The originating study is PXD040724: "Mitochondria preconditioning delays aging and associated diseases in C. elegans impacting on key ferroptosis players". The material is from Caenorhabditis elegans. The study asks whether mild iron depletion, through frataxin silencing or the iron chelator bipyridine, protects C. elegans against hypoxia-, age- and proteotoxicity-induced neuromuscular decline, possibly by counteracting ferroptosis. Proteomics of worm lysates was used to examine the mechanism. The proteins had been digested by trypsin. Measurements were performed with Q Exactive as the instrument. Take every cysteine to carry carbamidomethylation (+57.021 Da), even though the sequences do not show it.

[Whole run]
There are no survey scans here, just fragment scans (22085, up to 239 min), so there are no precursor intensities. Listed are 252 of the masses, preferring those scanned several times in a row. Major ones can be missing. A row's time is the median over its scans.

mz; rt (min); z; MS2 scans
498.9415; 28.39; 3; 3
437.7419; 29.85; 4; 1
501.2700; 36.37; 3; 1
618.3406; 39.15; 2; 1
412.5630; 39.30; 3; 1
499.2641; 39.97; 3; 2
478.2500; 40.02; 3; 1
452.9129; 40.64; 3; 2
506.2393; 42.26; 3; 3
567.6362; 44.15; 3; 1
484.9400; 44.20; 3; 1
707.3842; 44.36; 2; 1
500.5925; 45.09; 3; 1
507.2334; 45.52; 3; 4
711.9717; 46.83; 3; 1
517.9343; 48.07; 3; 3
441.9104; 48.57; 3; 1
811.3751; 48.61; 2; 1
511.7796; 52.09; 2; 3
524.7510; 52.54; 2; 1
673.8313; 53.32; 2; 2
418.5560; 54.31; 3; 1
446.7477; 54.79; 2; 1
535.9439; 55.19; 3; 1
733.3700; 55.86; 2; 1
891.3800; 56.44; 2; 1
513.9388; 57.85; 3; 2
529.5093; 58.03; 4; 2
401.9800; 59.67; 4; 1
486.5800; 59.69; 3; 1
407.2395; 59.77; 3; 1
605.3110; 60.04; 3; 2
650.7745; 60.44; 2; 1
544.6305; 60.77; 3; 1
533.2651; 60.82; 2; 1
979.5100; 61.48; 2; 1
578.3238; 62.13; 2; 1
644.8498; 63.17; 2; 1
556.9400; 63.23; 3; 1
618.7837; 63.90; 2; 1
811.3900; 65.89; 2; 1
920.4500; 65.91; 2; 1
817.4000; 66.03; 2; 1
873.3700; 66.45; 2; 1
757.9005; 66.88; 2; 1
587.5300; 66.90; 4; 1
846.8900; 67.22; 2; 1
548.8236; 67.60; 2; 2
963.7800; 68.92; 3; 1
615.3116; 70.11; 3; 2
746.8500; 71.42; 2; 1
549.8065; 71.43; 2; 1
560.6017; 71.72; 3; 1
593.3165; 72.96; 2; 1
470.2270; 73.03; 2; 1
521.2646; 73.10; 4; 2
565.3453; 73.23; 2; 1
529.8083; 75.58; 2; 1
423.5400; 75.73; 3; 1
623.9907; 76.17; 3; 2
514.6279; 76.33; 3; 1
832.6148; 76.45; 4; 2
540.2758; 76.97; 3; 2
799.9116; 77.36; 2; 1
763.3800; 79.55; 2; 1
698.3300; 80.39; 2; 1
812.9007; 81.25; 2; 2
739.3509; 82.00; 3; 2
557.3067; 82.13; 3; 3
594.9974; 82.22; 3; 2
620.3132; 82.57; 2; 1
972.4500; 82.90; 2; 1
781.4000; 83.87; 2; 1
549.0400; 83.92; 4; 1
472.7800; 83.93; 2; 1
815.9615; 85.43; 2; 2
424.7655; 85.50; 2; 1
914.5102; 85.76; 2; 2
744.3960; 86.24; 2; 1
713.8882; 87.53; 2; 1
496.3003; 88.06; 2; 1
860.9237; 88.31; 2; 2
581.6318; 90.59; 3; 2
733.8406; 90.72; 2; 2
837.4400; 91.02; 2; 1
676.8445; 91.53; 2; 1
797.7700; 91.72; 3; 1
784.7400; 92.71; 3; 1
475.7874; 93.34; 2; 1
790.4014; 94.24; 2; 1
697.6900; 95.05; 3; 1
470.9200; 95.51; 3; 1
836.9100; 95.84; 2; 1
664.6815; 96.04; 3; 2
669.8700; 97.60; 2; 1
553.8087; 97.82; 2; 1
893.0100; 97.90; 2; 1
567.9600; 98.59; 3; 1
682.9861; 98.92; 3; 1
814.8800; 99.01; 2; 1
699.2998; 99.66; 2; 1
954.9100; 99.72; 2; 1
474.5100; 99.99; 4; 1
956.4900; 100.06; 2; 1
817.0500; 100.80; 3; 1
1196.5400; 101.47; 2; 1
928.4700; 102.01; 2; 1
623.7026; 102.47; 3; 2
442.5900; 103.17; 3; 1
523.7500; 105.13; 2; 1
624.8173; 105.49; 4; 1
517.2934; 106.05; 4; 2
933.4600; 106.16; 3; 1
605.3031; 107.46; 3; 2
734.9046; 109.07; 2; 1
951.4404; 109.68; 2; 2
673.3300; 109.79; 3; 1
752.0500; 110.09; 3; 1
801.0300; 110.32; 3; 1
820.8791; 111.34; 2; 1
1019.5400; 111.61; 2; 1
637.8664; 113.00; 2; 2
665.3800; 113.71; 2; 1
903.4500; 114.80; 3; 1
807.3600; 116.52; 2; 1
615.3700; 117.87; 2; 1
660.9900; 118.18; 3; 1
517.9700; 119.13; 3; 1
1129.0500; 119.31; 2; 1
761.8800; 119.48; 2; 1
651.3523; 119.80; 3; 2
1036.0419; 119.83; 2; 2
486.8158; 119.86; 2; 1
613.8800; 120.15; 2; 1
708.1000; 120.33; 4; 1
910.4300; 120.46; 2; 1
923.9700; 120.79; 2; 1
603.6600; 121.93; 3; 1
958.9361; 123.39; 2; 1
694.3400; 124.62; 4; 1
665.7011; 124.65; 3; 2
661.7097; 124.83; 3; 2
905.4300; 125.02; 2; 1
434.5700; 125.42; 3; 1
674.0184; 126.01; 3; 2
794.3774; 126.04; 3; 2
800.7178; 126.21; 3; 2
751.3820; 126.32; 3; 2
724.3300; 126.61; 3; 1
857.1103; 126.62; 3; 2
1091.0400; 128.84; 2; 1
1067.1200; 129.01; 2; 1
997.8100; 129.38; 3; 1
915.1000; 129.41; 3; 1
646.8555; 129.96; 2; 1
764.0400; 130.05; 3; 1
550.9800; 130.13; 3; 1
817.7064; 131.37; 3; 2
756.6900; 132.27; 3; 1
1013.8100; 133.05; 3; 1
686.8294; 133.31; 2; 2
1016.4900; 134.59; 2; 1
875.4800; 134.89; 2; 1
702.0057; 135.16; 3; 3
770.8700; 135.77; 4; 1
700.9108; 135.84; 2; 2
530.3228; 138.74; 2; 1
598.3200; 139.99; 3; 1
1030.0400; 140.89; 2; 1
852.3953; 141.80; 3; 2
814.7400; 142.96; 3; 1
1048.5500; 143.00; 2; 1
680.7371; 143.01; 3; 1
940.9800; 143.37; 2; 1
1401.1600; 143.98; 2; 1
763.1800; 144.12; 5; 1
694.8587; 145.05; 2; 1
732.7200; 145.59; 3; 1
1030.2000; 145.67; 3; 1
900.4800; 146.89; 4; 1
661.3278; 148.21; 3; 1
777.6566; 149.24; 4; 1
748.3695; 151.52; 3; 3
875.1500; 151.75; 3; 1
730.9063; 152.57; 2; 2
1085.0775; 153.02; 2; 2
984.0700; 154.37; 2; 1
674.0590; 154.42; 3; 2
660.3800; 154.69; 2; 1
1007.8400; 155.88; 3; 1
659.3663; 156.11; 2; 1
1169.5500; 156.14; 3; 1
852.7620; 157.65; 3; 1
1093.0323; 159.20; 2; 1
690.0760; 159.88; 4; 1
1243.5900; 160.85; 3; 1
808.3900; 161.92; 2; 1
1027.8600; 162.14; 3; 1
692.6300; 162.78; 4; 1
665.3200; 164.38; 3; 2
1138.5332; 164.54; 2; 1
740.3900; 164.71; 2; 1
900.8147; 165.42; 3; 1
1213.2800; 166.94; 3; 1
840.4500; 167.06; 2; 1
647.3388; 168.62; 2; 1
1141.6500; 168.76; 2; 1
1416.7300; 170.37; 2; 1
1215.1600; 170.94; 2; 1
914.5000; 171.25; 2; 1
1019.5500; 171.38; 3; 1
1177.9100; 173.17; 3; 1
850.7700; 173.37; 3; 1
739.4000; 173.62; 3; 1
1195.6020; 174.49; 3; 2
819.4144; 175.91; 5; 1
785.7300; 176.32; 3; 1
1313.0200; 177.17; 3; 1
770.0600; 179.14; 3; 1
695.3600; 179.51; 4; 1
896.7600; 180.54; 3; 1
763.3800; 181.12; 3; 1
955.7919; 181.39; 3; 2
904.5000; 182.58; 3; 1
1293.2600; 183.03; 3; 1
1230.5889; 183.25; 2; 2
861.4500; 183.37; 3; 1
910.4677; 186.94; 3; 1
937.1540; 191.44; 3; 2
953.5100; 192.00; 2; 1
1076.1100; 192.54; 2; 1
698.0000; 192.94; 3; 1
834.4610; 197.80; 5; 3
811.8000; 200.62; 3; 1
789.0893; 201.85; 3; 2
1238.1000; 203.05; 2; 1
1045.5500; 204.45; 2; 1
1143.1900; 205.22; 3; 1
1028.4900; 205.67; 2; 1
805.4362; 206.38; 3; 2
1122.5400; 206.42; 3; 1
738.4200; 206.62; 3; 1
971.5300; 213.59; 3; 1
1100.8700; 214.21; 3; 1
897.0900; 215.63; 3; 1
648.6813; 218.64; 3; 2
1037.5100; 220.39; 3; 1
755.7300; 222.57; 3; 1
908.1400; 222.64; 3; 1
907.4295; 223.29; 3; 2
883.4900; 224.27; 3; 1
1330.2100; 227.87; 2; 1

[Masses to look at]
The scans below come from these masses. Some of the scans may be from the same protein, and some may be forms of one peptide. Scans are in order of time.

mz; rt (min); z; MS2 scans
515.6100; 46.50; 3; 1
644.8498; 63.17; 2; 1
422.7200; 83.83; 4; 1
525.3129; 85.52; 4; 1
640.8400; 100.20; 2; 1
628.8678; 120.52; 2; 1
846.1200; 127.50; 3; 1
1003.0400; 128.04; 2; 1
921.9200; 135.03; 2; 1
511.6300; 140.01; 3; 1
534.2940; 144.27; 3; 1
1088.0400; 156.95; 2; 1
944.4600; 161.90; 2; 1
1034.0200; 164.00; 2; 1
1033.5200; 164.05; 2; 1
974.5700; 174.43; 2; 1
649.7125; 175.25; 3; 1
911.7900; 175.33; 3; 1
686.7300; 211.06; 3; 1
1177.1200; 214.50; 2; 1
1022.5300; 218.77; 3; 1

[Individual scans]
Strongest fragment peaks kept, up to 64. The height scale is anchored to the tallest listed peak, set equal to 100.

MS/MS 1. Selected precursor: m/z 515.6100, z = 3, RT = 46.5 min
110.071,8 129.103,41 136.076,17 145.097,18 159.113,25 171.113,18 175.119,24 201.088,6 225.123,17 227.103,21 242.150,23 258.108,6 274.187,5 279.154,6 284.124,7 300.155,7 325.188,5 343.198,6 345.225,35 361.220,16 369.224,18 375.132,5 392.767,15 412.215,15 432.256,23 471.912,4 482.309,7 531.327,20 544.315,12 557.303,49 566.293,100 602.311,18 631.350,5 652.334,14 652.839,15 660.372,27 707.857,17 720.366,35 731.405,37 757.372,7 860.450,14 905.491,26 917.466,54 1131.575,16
Proposed peptides:
#1 LQTAPEGKYPDGIR [0.99]
Protein: Protein dif-1 (dif-1, Q27257)
What each peak is: imm. Y (136.076); y1 (175.119); b2-17 (225.123); internal-PE (227.103); b2 (242.150); y5^2 (279.154); internal-PEG (284.124); b3-18 (325.188); b3 (343.198); y3 (345.225); y5 (557.303); y10^2 (566.293); y12^2 (652.334); y12^2 isotope (652.839); y13-17^2 (707.857); y6 (720.366); y8 (905.491); y10 (1131.575)
Looks chimeric with: IGEAEVASVR, 2+, precursor 515.78. Ions: b2 (171.113); y2 (274.187); b3 (300.155); y3 (361.220); y4 (432.256); y5 (531.327); y6 (660.372); y7 (731.405); b8 (757.372); y8 (860.450); y9 (917.466)

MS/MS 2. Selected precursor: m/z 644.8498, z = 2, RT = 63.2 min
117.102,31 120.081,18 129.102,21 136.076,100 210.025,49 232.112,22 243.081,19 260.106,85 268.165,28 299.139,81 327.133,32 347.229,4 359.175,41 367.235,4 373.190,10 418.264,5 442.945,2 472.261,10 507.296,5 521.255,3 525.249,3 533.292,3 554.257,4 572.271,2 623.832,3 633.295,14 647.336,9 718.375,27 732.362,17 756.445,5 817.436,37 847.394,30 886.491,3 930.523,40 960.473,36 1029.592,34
Proposed peptides:
#1 VCVIVANDATVK [0.99]
Protein: Probable methylcrotonoyl-CoA carboxylase beta chain, mitochondrial (mccc-2, P34385)
What each peak is: y1-18 (129.102); a2 (232.112); b2 (260.106); y3 (347.229); b3 (359.175); internal-CVI (373.190); y4 (418.264); b4 (472.261); y5 (533.292); y6 (647.336); y7 (718.375); y8 (817.436); y9 (930.523); y10 (1029.592)
Looks chimeric with: YYIDVNENTR, 2+, precursor 643.80. Ions: b2 (327.133); y5 (633.295); y6 (732.362); y7 (847.394); y8 (960.473)

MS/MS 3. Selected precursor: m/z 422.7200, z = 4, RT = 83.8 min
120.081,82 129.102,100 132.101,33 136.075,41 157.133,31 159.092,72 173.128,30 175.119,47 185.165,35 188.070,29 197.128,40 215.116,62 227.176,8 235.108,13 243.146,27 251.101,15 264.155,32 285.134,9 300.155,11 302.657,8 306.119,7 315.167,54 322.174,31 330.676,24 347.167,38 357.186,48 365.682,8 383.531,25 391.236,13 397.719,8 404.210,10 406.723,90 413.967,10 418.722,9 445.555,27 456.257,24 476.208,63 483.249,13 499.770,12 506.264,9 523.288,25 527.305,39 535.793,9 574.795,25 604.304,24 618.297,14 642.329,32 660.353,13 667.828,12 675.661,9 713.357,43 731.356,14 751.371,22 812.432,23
Proposed peptides:
#1 LADFGWSVVADHSKR [0.99]
Protein: Aurora kinase (air-1, G5EDL3)
What each peak is: imm. F (120.081); a2 (157.133); imm. W (159.092); y1 (175.119); y4^2 (264.155); b3 (300.155); y6^2 (357.186); y7-18^2 (397.719); y7^2 (406.723); y8^2 (456.257); y9^2 (499.770); y4 (527.305); y5 (642.329); y6 (713.357); y7 (812.432)

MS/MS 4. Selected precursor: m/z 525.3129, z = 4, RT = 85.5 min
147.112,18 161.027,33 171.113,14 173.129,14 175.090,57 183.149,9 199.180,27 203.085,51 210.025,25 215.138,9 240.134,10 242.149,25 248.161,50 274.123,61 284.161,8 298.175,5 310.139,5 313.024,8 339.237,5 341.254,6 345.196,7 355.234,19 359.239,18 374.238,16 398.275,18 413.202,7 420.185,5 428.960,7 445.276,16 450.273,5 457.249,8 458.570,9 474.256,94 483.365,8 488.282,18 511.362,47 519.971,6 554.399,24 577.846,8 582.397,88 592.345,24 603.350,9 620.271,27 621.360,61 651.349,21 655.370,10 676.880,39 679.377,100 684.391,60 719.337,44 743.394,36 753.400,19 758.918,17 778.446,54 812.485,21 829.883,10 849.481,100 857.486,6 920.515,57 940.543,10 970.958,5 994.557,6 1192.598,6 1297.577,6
Proposed peptides:
#1 KVLGLAFQSTLQKPIPETK [0.99]
Protein: Probable methylcrotonoyl-CoA carboxylase beta chain, mitochondrial (mccc-2, P34385)
What each peak is: y1 (147.112); internal-GLA (242.149); y2 (248.161); internal-KPI (339.237); b3 (341.254); internal-LGLA (355.234); b4 (398.275); y4 (474.256); a5 (483.365); b5 (511.362); a6 (554.399); y10^2 (577.846); b6 (582.397); y11^2 (621.360); y12-17^2 (676.880); y6 (684.391); y13^2 (758.918); y7 (812.485); y8 (940.543)
Looks chimeric with: MAAVSFANLK, 2+, precursor 526.28. Ions: b2 (203.085); b3 (274.123); y3 (374.238); y4 (445.276); y5 (592.345); y6 (679.377); y7 (778.446); y8 (849.481); y9 (920.515)

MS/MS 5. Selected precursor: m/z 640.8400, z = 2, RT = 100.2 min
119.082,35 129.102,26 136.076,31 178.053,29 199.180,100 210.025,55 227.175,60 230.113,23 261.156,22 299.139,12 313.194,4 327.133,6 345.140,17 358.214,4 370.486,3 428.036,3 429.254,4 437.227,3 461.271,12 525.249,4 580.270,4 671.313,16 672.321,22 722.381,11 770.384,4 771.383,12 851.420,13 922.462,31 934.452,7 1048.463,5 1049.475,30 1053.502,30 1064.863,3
Proposed peptides:
#1 LLMAENFSINK as its M+1 isotope [0.99]
Protein: Dipeptidyl Peptidase Four (IV) family (dpf-3, H2KZK7)
What each peak is: y1-18 (129.102); a2 (199.180); b2 (227.175); y2 (261.156); b3 (358.214); b4 (429.254); y4 (461.271); y6 (722.381); y7 (851.420); y8 (922.462); y9 (1053.502)

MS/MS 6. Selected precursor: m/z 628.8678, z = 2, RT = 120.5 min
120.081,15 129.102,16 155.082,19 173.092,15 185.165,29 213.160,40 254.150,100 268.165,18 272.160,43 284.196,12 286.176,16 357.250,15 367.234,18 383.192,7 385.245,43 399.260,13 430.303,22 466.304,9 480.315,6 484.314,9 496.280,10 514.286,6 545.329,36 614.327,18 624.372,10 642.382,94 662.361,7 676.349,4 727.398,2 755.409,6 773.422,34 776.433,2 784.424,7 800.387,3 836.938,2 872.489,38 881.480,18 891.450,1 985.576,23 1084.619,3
Proposed peptides:
#1 LVTAVACAKVPK [0.80]
#2 other [0.20]
Protein: Probable methylcrotonoyl-CoA carboxylase beta chain, mitochondrial (mccc-2, P34385), if the peptide is right
What each peak is: y1-18 (129.102); a2 (185.165); b2 (213.160); internal-VTA-18 (254.150); internal-VTA (272.160); a4 (357.250); b4-18 (367.234); b4 (385.245); b5-18 (466.304); b5 (484.314); y10-17^2 (514.286); y7 (773.422); y8 (872.489)

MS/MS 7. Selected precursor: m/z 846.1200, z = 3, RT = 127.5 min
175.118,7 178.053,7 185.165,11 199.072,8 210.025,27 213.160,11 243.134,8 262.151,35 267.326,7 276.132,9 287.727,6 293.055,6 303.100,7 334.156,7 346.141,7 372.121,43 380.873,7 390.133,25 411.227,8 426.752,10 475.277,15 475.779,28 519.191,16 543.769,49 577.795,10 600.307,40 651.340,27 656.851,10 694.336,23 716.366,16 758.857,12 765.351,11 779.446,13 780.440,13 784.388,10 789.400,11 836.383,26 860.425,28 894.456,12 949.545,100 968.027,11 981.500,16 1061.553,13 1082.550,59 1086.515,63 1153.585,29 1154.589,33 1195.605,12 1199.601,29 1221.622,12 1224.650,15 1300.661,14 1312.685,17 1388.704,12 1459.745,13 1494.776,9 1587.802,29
Proposed peptides:
#1 LGGERFEAPEILFQPHLINVEK [0.90]
Protein: Actin-related protein 2 (arx-2, P53489)
What each peak is: internal-APEI (411.227); y7^2 (426.752); y8^2 (475.277); b10^2 (543.769); b11^2 (600.307); b12^2 (656.851); b7 (789.400); b8 (860.425); y8 (949.545); b17^2 (968.027); b10 (1086.515); b11 (1199.601); y10 (1224.650); b12 (1312.685); b13 (1459.745); b14 (1587.802)

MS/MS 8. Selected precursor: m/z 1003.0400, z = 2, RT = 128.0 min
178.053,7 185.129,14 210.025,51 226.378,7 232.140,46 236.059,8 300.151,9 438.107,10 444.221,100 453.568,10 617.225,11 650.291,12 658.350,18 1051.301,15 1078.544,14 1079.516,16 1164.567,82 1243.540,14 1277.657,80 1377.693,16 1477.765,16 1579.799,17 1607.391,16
Proposed peptides:
#1 LALETTVLSQQYTLPDGR [0.90]
Protein: Actin-related protein 2 (arx-2, P53489)
What each peak is: b2 (185.129); y2 (232.140); y4 (444.221); y6 (658.350); y10 (1164.567); y11 (1277.657); y13 (1477.765)

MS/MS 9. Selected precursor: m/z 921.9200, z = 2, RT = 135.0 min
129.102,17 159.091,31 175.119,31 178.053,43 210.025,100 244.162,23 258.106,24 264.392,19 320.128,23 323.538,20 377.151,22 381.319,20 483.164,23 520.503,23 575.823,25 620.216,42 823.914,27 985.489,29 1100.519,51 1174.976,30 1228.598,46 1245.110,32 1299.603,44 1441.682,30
Proposed peptides:
#1 DAATNAAQDFCQYLVR [0.90]
Protein: ATP-dependent RNA helicase A (rha-1, Q22307)
What each peak is: y1 (175.119); b3 (258.106); y7 (985.489); y8 (1100.519); y9 (1228.598); y10 (1299.603)

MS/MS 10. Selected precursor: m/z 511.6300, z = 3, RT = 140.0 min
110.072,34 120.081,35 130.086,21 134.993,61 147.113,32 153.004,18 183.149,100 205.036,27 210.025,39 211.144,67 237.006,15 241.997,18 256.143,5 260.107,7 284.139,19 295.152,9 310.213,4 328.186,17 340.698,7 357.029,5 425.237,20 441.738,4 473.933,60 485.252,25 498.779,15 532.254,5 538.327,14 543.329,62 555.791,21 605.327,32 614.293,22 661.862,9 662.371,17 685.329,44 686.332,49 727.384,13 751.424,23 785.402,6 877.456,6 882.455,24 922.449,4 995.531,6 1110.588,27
Proposed peptides:
#1 LPLVDIMAHPWIK [0.99]
Protein: Aurora kinase (air-1, G5EDL3)
What each peak is: imm. H (110.072); y1-17 (130.086); y1 (147.113); a2 (183.149); b2 (211.144); internal-PW-28 (256.143); internal-PW (284.139); internal-PLV (310.213); internal-LVD (328.186); y5^2 (340.698); internal-PLVD (425.237); y7^2 (441.738); y12^3 (473.933); b5 (538.327); y4 (543.329); y9^2 (555.791); y10^2 (605.327); y11^2 (661.862); y6 (751.424); y7 (882.455); y9 (1110.588)

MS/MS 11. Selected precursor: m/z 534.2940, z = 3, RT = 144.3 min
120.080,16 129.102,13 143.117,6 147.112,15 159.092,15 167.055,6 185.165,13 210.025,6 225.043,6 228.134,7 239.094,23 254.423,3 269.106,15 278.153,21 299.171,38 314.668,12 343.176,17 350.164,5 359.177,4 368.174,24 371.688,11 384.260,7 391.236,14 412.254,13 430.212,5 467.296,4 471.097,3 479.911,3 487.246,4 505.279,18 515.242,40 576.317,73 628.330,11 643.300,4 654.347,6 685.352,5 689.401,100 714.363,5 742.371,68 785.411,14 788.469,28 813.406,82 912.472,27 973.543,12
Proposed peptides:
#1 HMVFLGGAVLANLMK [0.99]
Protein: Actin-related protein 2 (arx-2, P53489)
What each peak is: imm. F (120.080); y1-18 (129.102); y1 (147.112); internal-NL (228.134); b2 (269.106); y2 (278.153); internal-LAN (299.171); b5^2 (314.668); b6^2 (343.176); b3-18 (350.164); internal-NLM (359.177); b3 (368.174); b7^2 (371.688); y3 (391.236); internal-LANL (412.254); internal-ANLM (430.212); a4 (487.246); y4 (505.279); b4 (515.242); y5 (576.317); b5 (628.330); b6 (685.352); y6 (689.401); b7 (742.371); a8 (785.411); y7 (788.469); b8 (813.406); b9 (912.472); y10 (973.543)

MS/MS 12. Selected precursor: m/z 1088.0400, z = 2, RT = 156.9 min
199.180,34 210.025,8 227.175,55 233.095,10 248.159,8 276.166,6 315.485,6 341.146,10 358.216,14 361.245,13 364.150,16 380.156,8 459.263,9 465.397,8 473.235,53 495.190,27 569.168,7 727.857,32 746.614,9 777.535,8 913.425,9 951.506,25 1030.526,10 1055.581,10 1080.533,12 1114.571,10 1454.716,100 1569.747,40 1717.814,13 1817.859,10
Proposed peptides:
#1 IIMTFDPNEYFTNEVITK [0.99]
Protein: Suppressor of presenilin-2 (spr-2, Q18240)
What each peak is: a2 (199.180); b2 (227.175); internal-MT (233.095); y2 (248.159); internal-PNE (341.146); b3 (358.216); y3 (361.245); internal-TFD (364.150); b4 (459.263); internal-MTFD (495.190); y12^2 (727.857); y8 (951.506); y9 (1114.571); y12 (1454.716); y13 (1569.747); y15 (1817.859)

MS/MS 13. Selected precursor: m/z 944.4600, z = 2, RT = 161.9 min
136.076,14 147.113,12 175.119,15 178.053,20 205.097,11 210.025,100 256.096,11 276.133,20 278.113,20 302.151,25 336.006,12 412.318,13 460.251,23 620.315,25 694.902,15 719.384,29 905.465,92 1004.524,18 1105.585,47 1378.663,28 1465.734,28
Proposed peptides:
#1 AGFFSDGTTVWVQVMSR [0.99]
Protein: Dipeptidyl Peptidase Four (IV) family (dpf-3, H2KZK7)
What each peak is: y1 (175.119); internal-GF (205.097); b3 (276.133); y5 (620.315); y6 (719.384); y7 (905.465); y8 (1004.524); y9 (1105.585); y12 (1378.663)

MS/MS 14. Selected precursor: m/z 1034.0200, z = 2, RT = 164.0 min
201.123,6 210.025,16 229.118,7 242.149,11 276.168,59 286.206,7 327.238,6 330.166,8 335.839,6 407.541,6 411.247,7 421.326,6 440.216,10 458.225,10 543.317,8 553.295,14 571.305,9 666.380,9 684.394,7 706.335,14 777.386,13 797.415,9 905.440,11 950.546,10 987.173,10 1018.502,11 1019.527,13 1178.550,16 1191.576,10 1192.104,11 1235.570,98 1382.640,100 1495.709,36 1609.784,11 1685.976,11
Proposed peptides:
#1 AGLSELLFGCIQASDIDTR as its M+1 isotope [0.99]
Protein: Actin-related protein 2 (arx-2, P53489)
What each peak is: internal-LS (201.123); internal-DI (229.118); b3 (242.149); y2 (276.168); internal-LSE (330.166); b5-18 (440.216); b5 (458.225); a6 (543.317); b6-18 (553.295); b6 (571.305); b7-18 (666.380); b7 (684.394); y6 (706.335); y7 (777.386); y8 (905.440); y9 (1018.502); y10 (1178.550); y11 (1235.570); y12 (1382.640); y13 (1495.709)

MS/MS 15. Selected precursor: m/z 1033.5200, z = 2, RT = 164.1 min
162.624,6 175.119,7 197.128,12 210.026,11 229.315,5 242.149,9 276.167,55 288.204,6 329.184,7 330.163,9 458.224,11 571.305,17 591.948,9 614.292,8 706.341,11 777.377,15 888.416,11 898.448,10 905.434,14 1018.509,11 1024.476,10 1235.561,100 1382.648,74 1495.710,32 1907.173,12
Proposed peptides:
#1 AGLSELLFGCIQASDIDTR [0.99]
Protein: Actin-related protein 2 (arx-2, P53489)
What each peak is: y1 (175.119); b3 (242.149); y2 (276.167); b4 (329.184); b5 (458.224); b6 (571.305); y6 (706.341); y7 (777.377); y8-17 (888.416); y8 (905.434); y9 (1018.509); y11 (1235.561); y12 (1382.648); y13 (1495.710)

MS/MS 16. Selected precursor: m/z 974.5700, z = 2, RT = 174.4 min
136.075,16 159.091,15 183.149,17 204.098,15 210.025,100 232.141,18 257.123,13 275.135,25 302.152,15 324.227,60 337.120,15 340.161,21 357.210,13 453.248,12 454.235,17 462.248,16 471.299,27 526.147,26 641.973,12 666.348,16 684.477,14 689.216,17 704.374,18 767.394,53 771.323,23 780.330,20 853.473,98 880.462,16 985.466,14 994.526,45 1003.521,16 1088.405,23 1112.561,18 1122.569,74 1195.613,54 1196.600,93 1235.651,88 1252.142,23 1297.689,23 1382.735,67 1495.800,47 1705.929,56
Proposed peptides:
#1 KIPLLFLQNITGFMVGR as its M+1 isotope [0.99]
Protein: Probable methylcrotonoyl-CoA carboxylase beta chain, mitochondrial (mccc-2, P34385)
What each peak is: y2 (232.141); internal-IPL (324.227); y4 (462.248); internal-PLLF (471.299); y6 (666.348); y7 (767.394); y15^2 (853.473); y8 (880.462); y9 (994.526); y10 (1122.569); y11 (1235.651); y12 (1382.735); y13 (1495.800); y15 (1705.929)

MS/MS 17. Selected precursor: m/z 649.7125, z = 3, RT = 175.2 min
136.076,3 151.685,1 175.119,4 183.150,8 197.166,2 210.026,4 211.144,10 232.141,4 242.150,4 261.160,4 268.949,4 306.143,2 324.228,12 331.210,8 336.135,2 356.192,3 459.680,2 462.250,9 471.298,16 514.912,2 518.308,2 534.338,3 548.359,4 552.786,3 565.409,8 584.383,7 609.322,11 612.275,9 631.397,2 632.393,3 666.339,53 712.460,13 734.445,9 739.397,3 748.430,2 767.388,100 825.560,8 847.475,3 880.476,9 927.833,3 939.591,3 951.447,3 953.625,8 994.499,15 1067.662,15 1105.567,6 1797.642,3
Proposed peptides:
#1 KIPLLFLQNITGFMVGR [0.99]
Protein: Probable methylcrotonoyl-CoA carboxylase beta chain, mitochondrial (mccc-2, P34385)
What each peak is: y1 (175.119); internal-IP-28 (183.150); internal-IP (211.144); y2 (232.141); internal-LQ (242.150); internal-LF (261.160); internal-TGF (306.143); internal-IPL (324.228); y3 (331.210); internal-GFM (336.135); internal-LQN (356.192); y4 (462.250); internal-PLLF (471.298); b9^2 (534.338); y10-18^2 (552.786); b5 (565.409); internal-PLLFL (584.383); y5 (609.322); b11-18^2 (632.393); y6 (666.339); b13-18^2 (734.445); y13-18^2 (739.397); y7 (767.388); b7 (825.560); y8 (880.476); b8 (953.625); b9 (1067.662)

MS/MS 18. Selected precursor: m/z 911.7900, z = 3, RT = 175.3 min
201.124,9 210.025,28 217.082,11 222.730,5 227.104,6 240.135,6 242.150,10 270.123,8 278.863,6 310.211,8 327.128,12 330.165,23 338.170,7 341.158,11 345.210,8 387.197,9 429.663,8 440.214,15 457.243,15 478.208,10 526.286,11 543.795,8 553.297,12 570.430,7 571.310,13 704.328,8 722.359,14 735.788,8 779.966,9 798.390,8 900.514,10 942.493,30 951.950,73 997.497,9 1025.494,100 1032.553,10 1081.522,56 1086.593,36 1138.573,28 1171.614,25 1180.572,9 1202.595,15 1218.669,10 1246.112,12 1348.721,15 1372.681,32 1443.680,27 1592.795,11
Proposed peptides:
#1 AGLSELLFGCIQASDIDTRLDFYK as its M+1 isotope [0.65]
#2 AGLSELLFGCIQ[Deamidated]ASDIDTRLDFYK [0.25]
A deamidated peptide is hard to tell from a heavier isotope of the unmodified one.
Protein: Actin-related protein 2 (arx-2, P53489)
What each peak is (first sequence): b3 (242.150); internal-LSE (330.165); b5-18 (440.214); y3 (457.243); internal-LFGC (478.208); b6-18 (553.297); b6 (571.310); y12^2 (722.359); y7 (942.493); y18^2 (1081.522); b21^2 (1138.573); y20^2 (1202.595); y21^2 (1246.112); y11 (1372.681)

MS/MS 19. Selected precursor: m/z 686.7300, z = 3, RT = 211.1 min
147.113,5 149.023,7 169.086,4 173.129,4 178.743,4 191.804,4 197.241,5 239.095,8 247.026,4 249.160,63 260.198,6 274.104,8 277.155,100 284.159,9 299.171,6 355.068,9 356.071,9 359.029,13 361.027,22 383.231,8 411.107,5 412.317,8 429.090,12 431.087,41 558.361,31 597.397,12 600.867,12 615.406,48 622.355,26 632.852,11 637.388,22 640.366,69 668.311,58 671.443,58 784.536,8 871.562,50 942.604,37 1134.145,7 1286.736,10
Proposed peptides:
#1 IYIPSVVTDGAASLINAIIK [0.90]
Protein: Aurora kinase (air-1, G5EDL3)
What each peak is: y1 (147.113); a2 (249.160); y2 (260.198); internal-TDG (274.104); b2 (277.155); internal-PSV (284.159); internal-INA (299.171); internal-PSVV (383.231); y5 (558.361); y6 (671.443); y7 (784.536); y8 (871.562); y9 (942.604); y13 (1286.736)

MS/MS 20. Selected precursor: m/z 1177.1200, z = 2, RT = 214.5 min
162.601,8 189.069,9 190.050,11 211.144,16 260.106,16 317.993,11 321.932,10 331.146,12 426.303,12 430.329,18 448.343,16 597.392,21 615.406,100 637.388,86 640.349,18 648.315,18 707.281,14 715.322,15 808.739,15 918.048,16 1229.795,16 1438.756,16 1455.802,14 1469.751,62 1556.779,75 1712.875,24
Proposed peptides:
#1 GMAAPLVGVSPLFAVFFGGCAVGK as its M+1 isotope [0.90]
Protein: Protein dif-1 (dif-1, Q27257)
What each peak is: b2 (189.069); b3 (260.106); b4 (331.146); b7 (640.349); y7 (648.315); y14 (1469.751); y15 (1556.779); y17 (1712.875)

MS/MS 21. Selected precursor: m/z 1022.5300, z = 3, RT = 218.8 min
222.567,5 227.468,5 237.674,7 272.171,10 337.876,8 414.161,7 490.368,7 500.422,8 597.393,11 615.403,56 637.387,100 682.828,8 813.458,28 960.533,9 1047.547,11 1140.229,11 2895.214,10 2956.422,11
Proposed peptides:
#1 VLILGTALGAGSVMCDVASAMSFPTPFVPR as its M+1 isotope [0.60]
#2 other [0.40]
Protein: ATP-dependent RNA helicase A (rha-1, Q22307), if the peptide is right
What each peak is: y2 (272.171); b6 (597.393); y7 (813.458); y8 (960.533); y9 (1047.547)

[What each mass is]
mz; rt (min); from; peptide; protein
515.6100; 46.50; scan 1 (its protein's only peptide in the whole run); LQTAPEGKYPDGIR; dif-1 (rests on one peptide)
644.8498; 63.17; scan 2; VCVIVANDATVK; mccc-2
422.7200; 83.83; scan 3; LADFGWSVVADHSKR; air-1
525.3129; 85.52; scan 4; KVLGLAFQSTLQKPIPETK; mccc-2
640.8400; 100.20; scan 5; LLMAENFSINK as its M+1 isotope; dpf-3
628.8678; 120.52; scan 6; LVTAVACAKVPK (uncertain); mccc-2, if the peptide is right
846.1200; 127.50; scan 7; LGGERFEAPEILFQPHLINVEK; arx-2
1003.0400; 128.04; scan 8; LALETTVLSQQYTLPDGR; arx-2
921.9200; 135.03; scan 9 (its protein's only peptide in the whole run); DAATNAAQDFCQYLVR; rha-1 (rests on one peptide)
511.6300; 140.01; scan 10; LPLVDIMAHPWIK; air-1
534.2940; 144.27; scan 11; HMVFLGGAVLANLMK; arx-2
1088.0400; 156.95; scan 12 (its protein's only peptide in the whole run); IIMTFDPNEYFTNEVITK; spr-2 (rests on one peptide)
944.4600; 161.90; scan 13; AGFFSDGTTVWVQVMSR; dpf-3
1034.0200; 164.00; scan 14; AGLSELLFGCIQASDIDTR as its M+1 isotope; arx-2
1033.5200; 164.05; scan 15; AGLSELLFGCIQASDIDTR; arx-2
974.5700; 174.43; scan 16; KIPLLFLQNITGFMVGR as its M+1 isotope; mccc-2
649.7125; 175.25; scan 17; KIPLLFLQNITGFMVGR; mccc-2
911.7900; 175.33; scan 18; AGLSELLFGCIQASDIDTRLDFYK as its M+1 isotope (uncertain); arx-2
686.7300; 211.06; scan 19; IYIPSVVTDGAASLINAIIK; air-1
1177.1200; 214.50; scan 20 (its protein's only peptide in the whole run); GMAAPLVGVSPLFAVFFGGCAVGK as its M+1 isotope; dif-1 (rests on one peptide)
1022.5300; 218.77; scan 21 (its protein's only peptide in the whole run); VLILGTALGAGSVMCDVASAMSFPTPFVPR as its M+1 isotope (uncertain); rha-1, if the peptide is right (rests on one peptide)

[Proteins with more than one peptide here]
- Scans 1 and 20: 2 peptides of Protein dif-1 (dif-1, Q27257). These scans cover residues 68-91 and 233-246 of its 312 residues.
- Scans 2, 4, 16 and 17: 3 peptides of Probable methylcrotonoyl-CoA carboxylase beta chain, mitochondrial (mccc-2, P34385). These scans cover residues 175-186, 440-456 and 584-602 of its 608 residues. Scan 6 may belong here too.
- Scans 3, 10 and 19: 3 peptides of Aurora kinase (air-1, G5EDL3). These scans cover residues 185-199, 259-278 and 285-297 of its 326 residues.
- Scans 5 and 13: 2 peptides of Dipeptidyl Peptidase Four (IV) family (dpf-3, H2KZK7). These scans cover residues 396-412 and 538-548 of its 931 residues.
- Scans 7, 8, 11, 14, 15 and 18: 5 peptides of Actin-related protein 2 (arx-2, P53489). These scans cover residues 233-250, 254-299 and 352-366 of its 395 residues.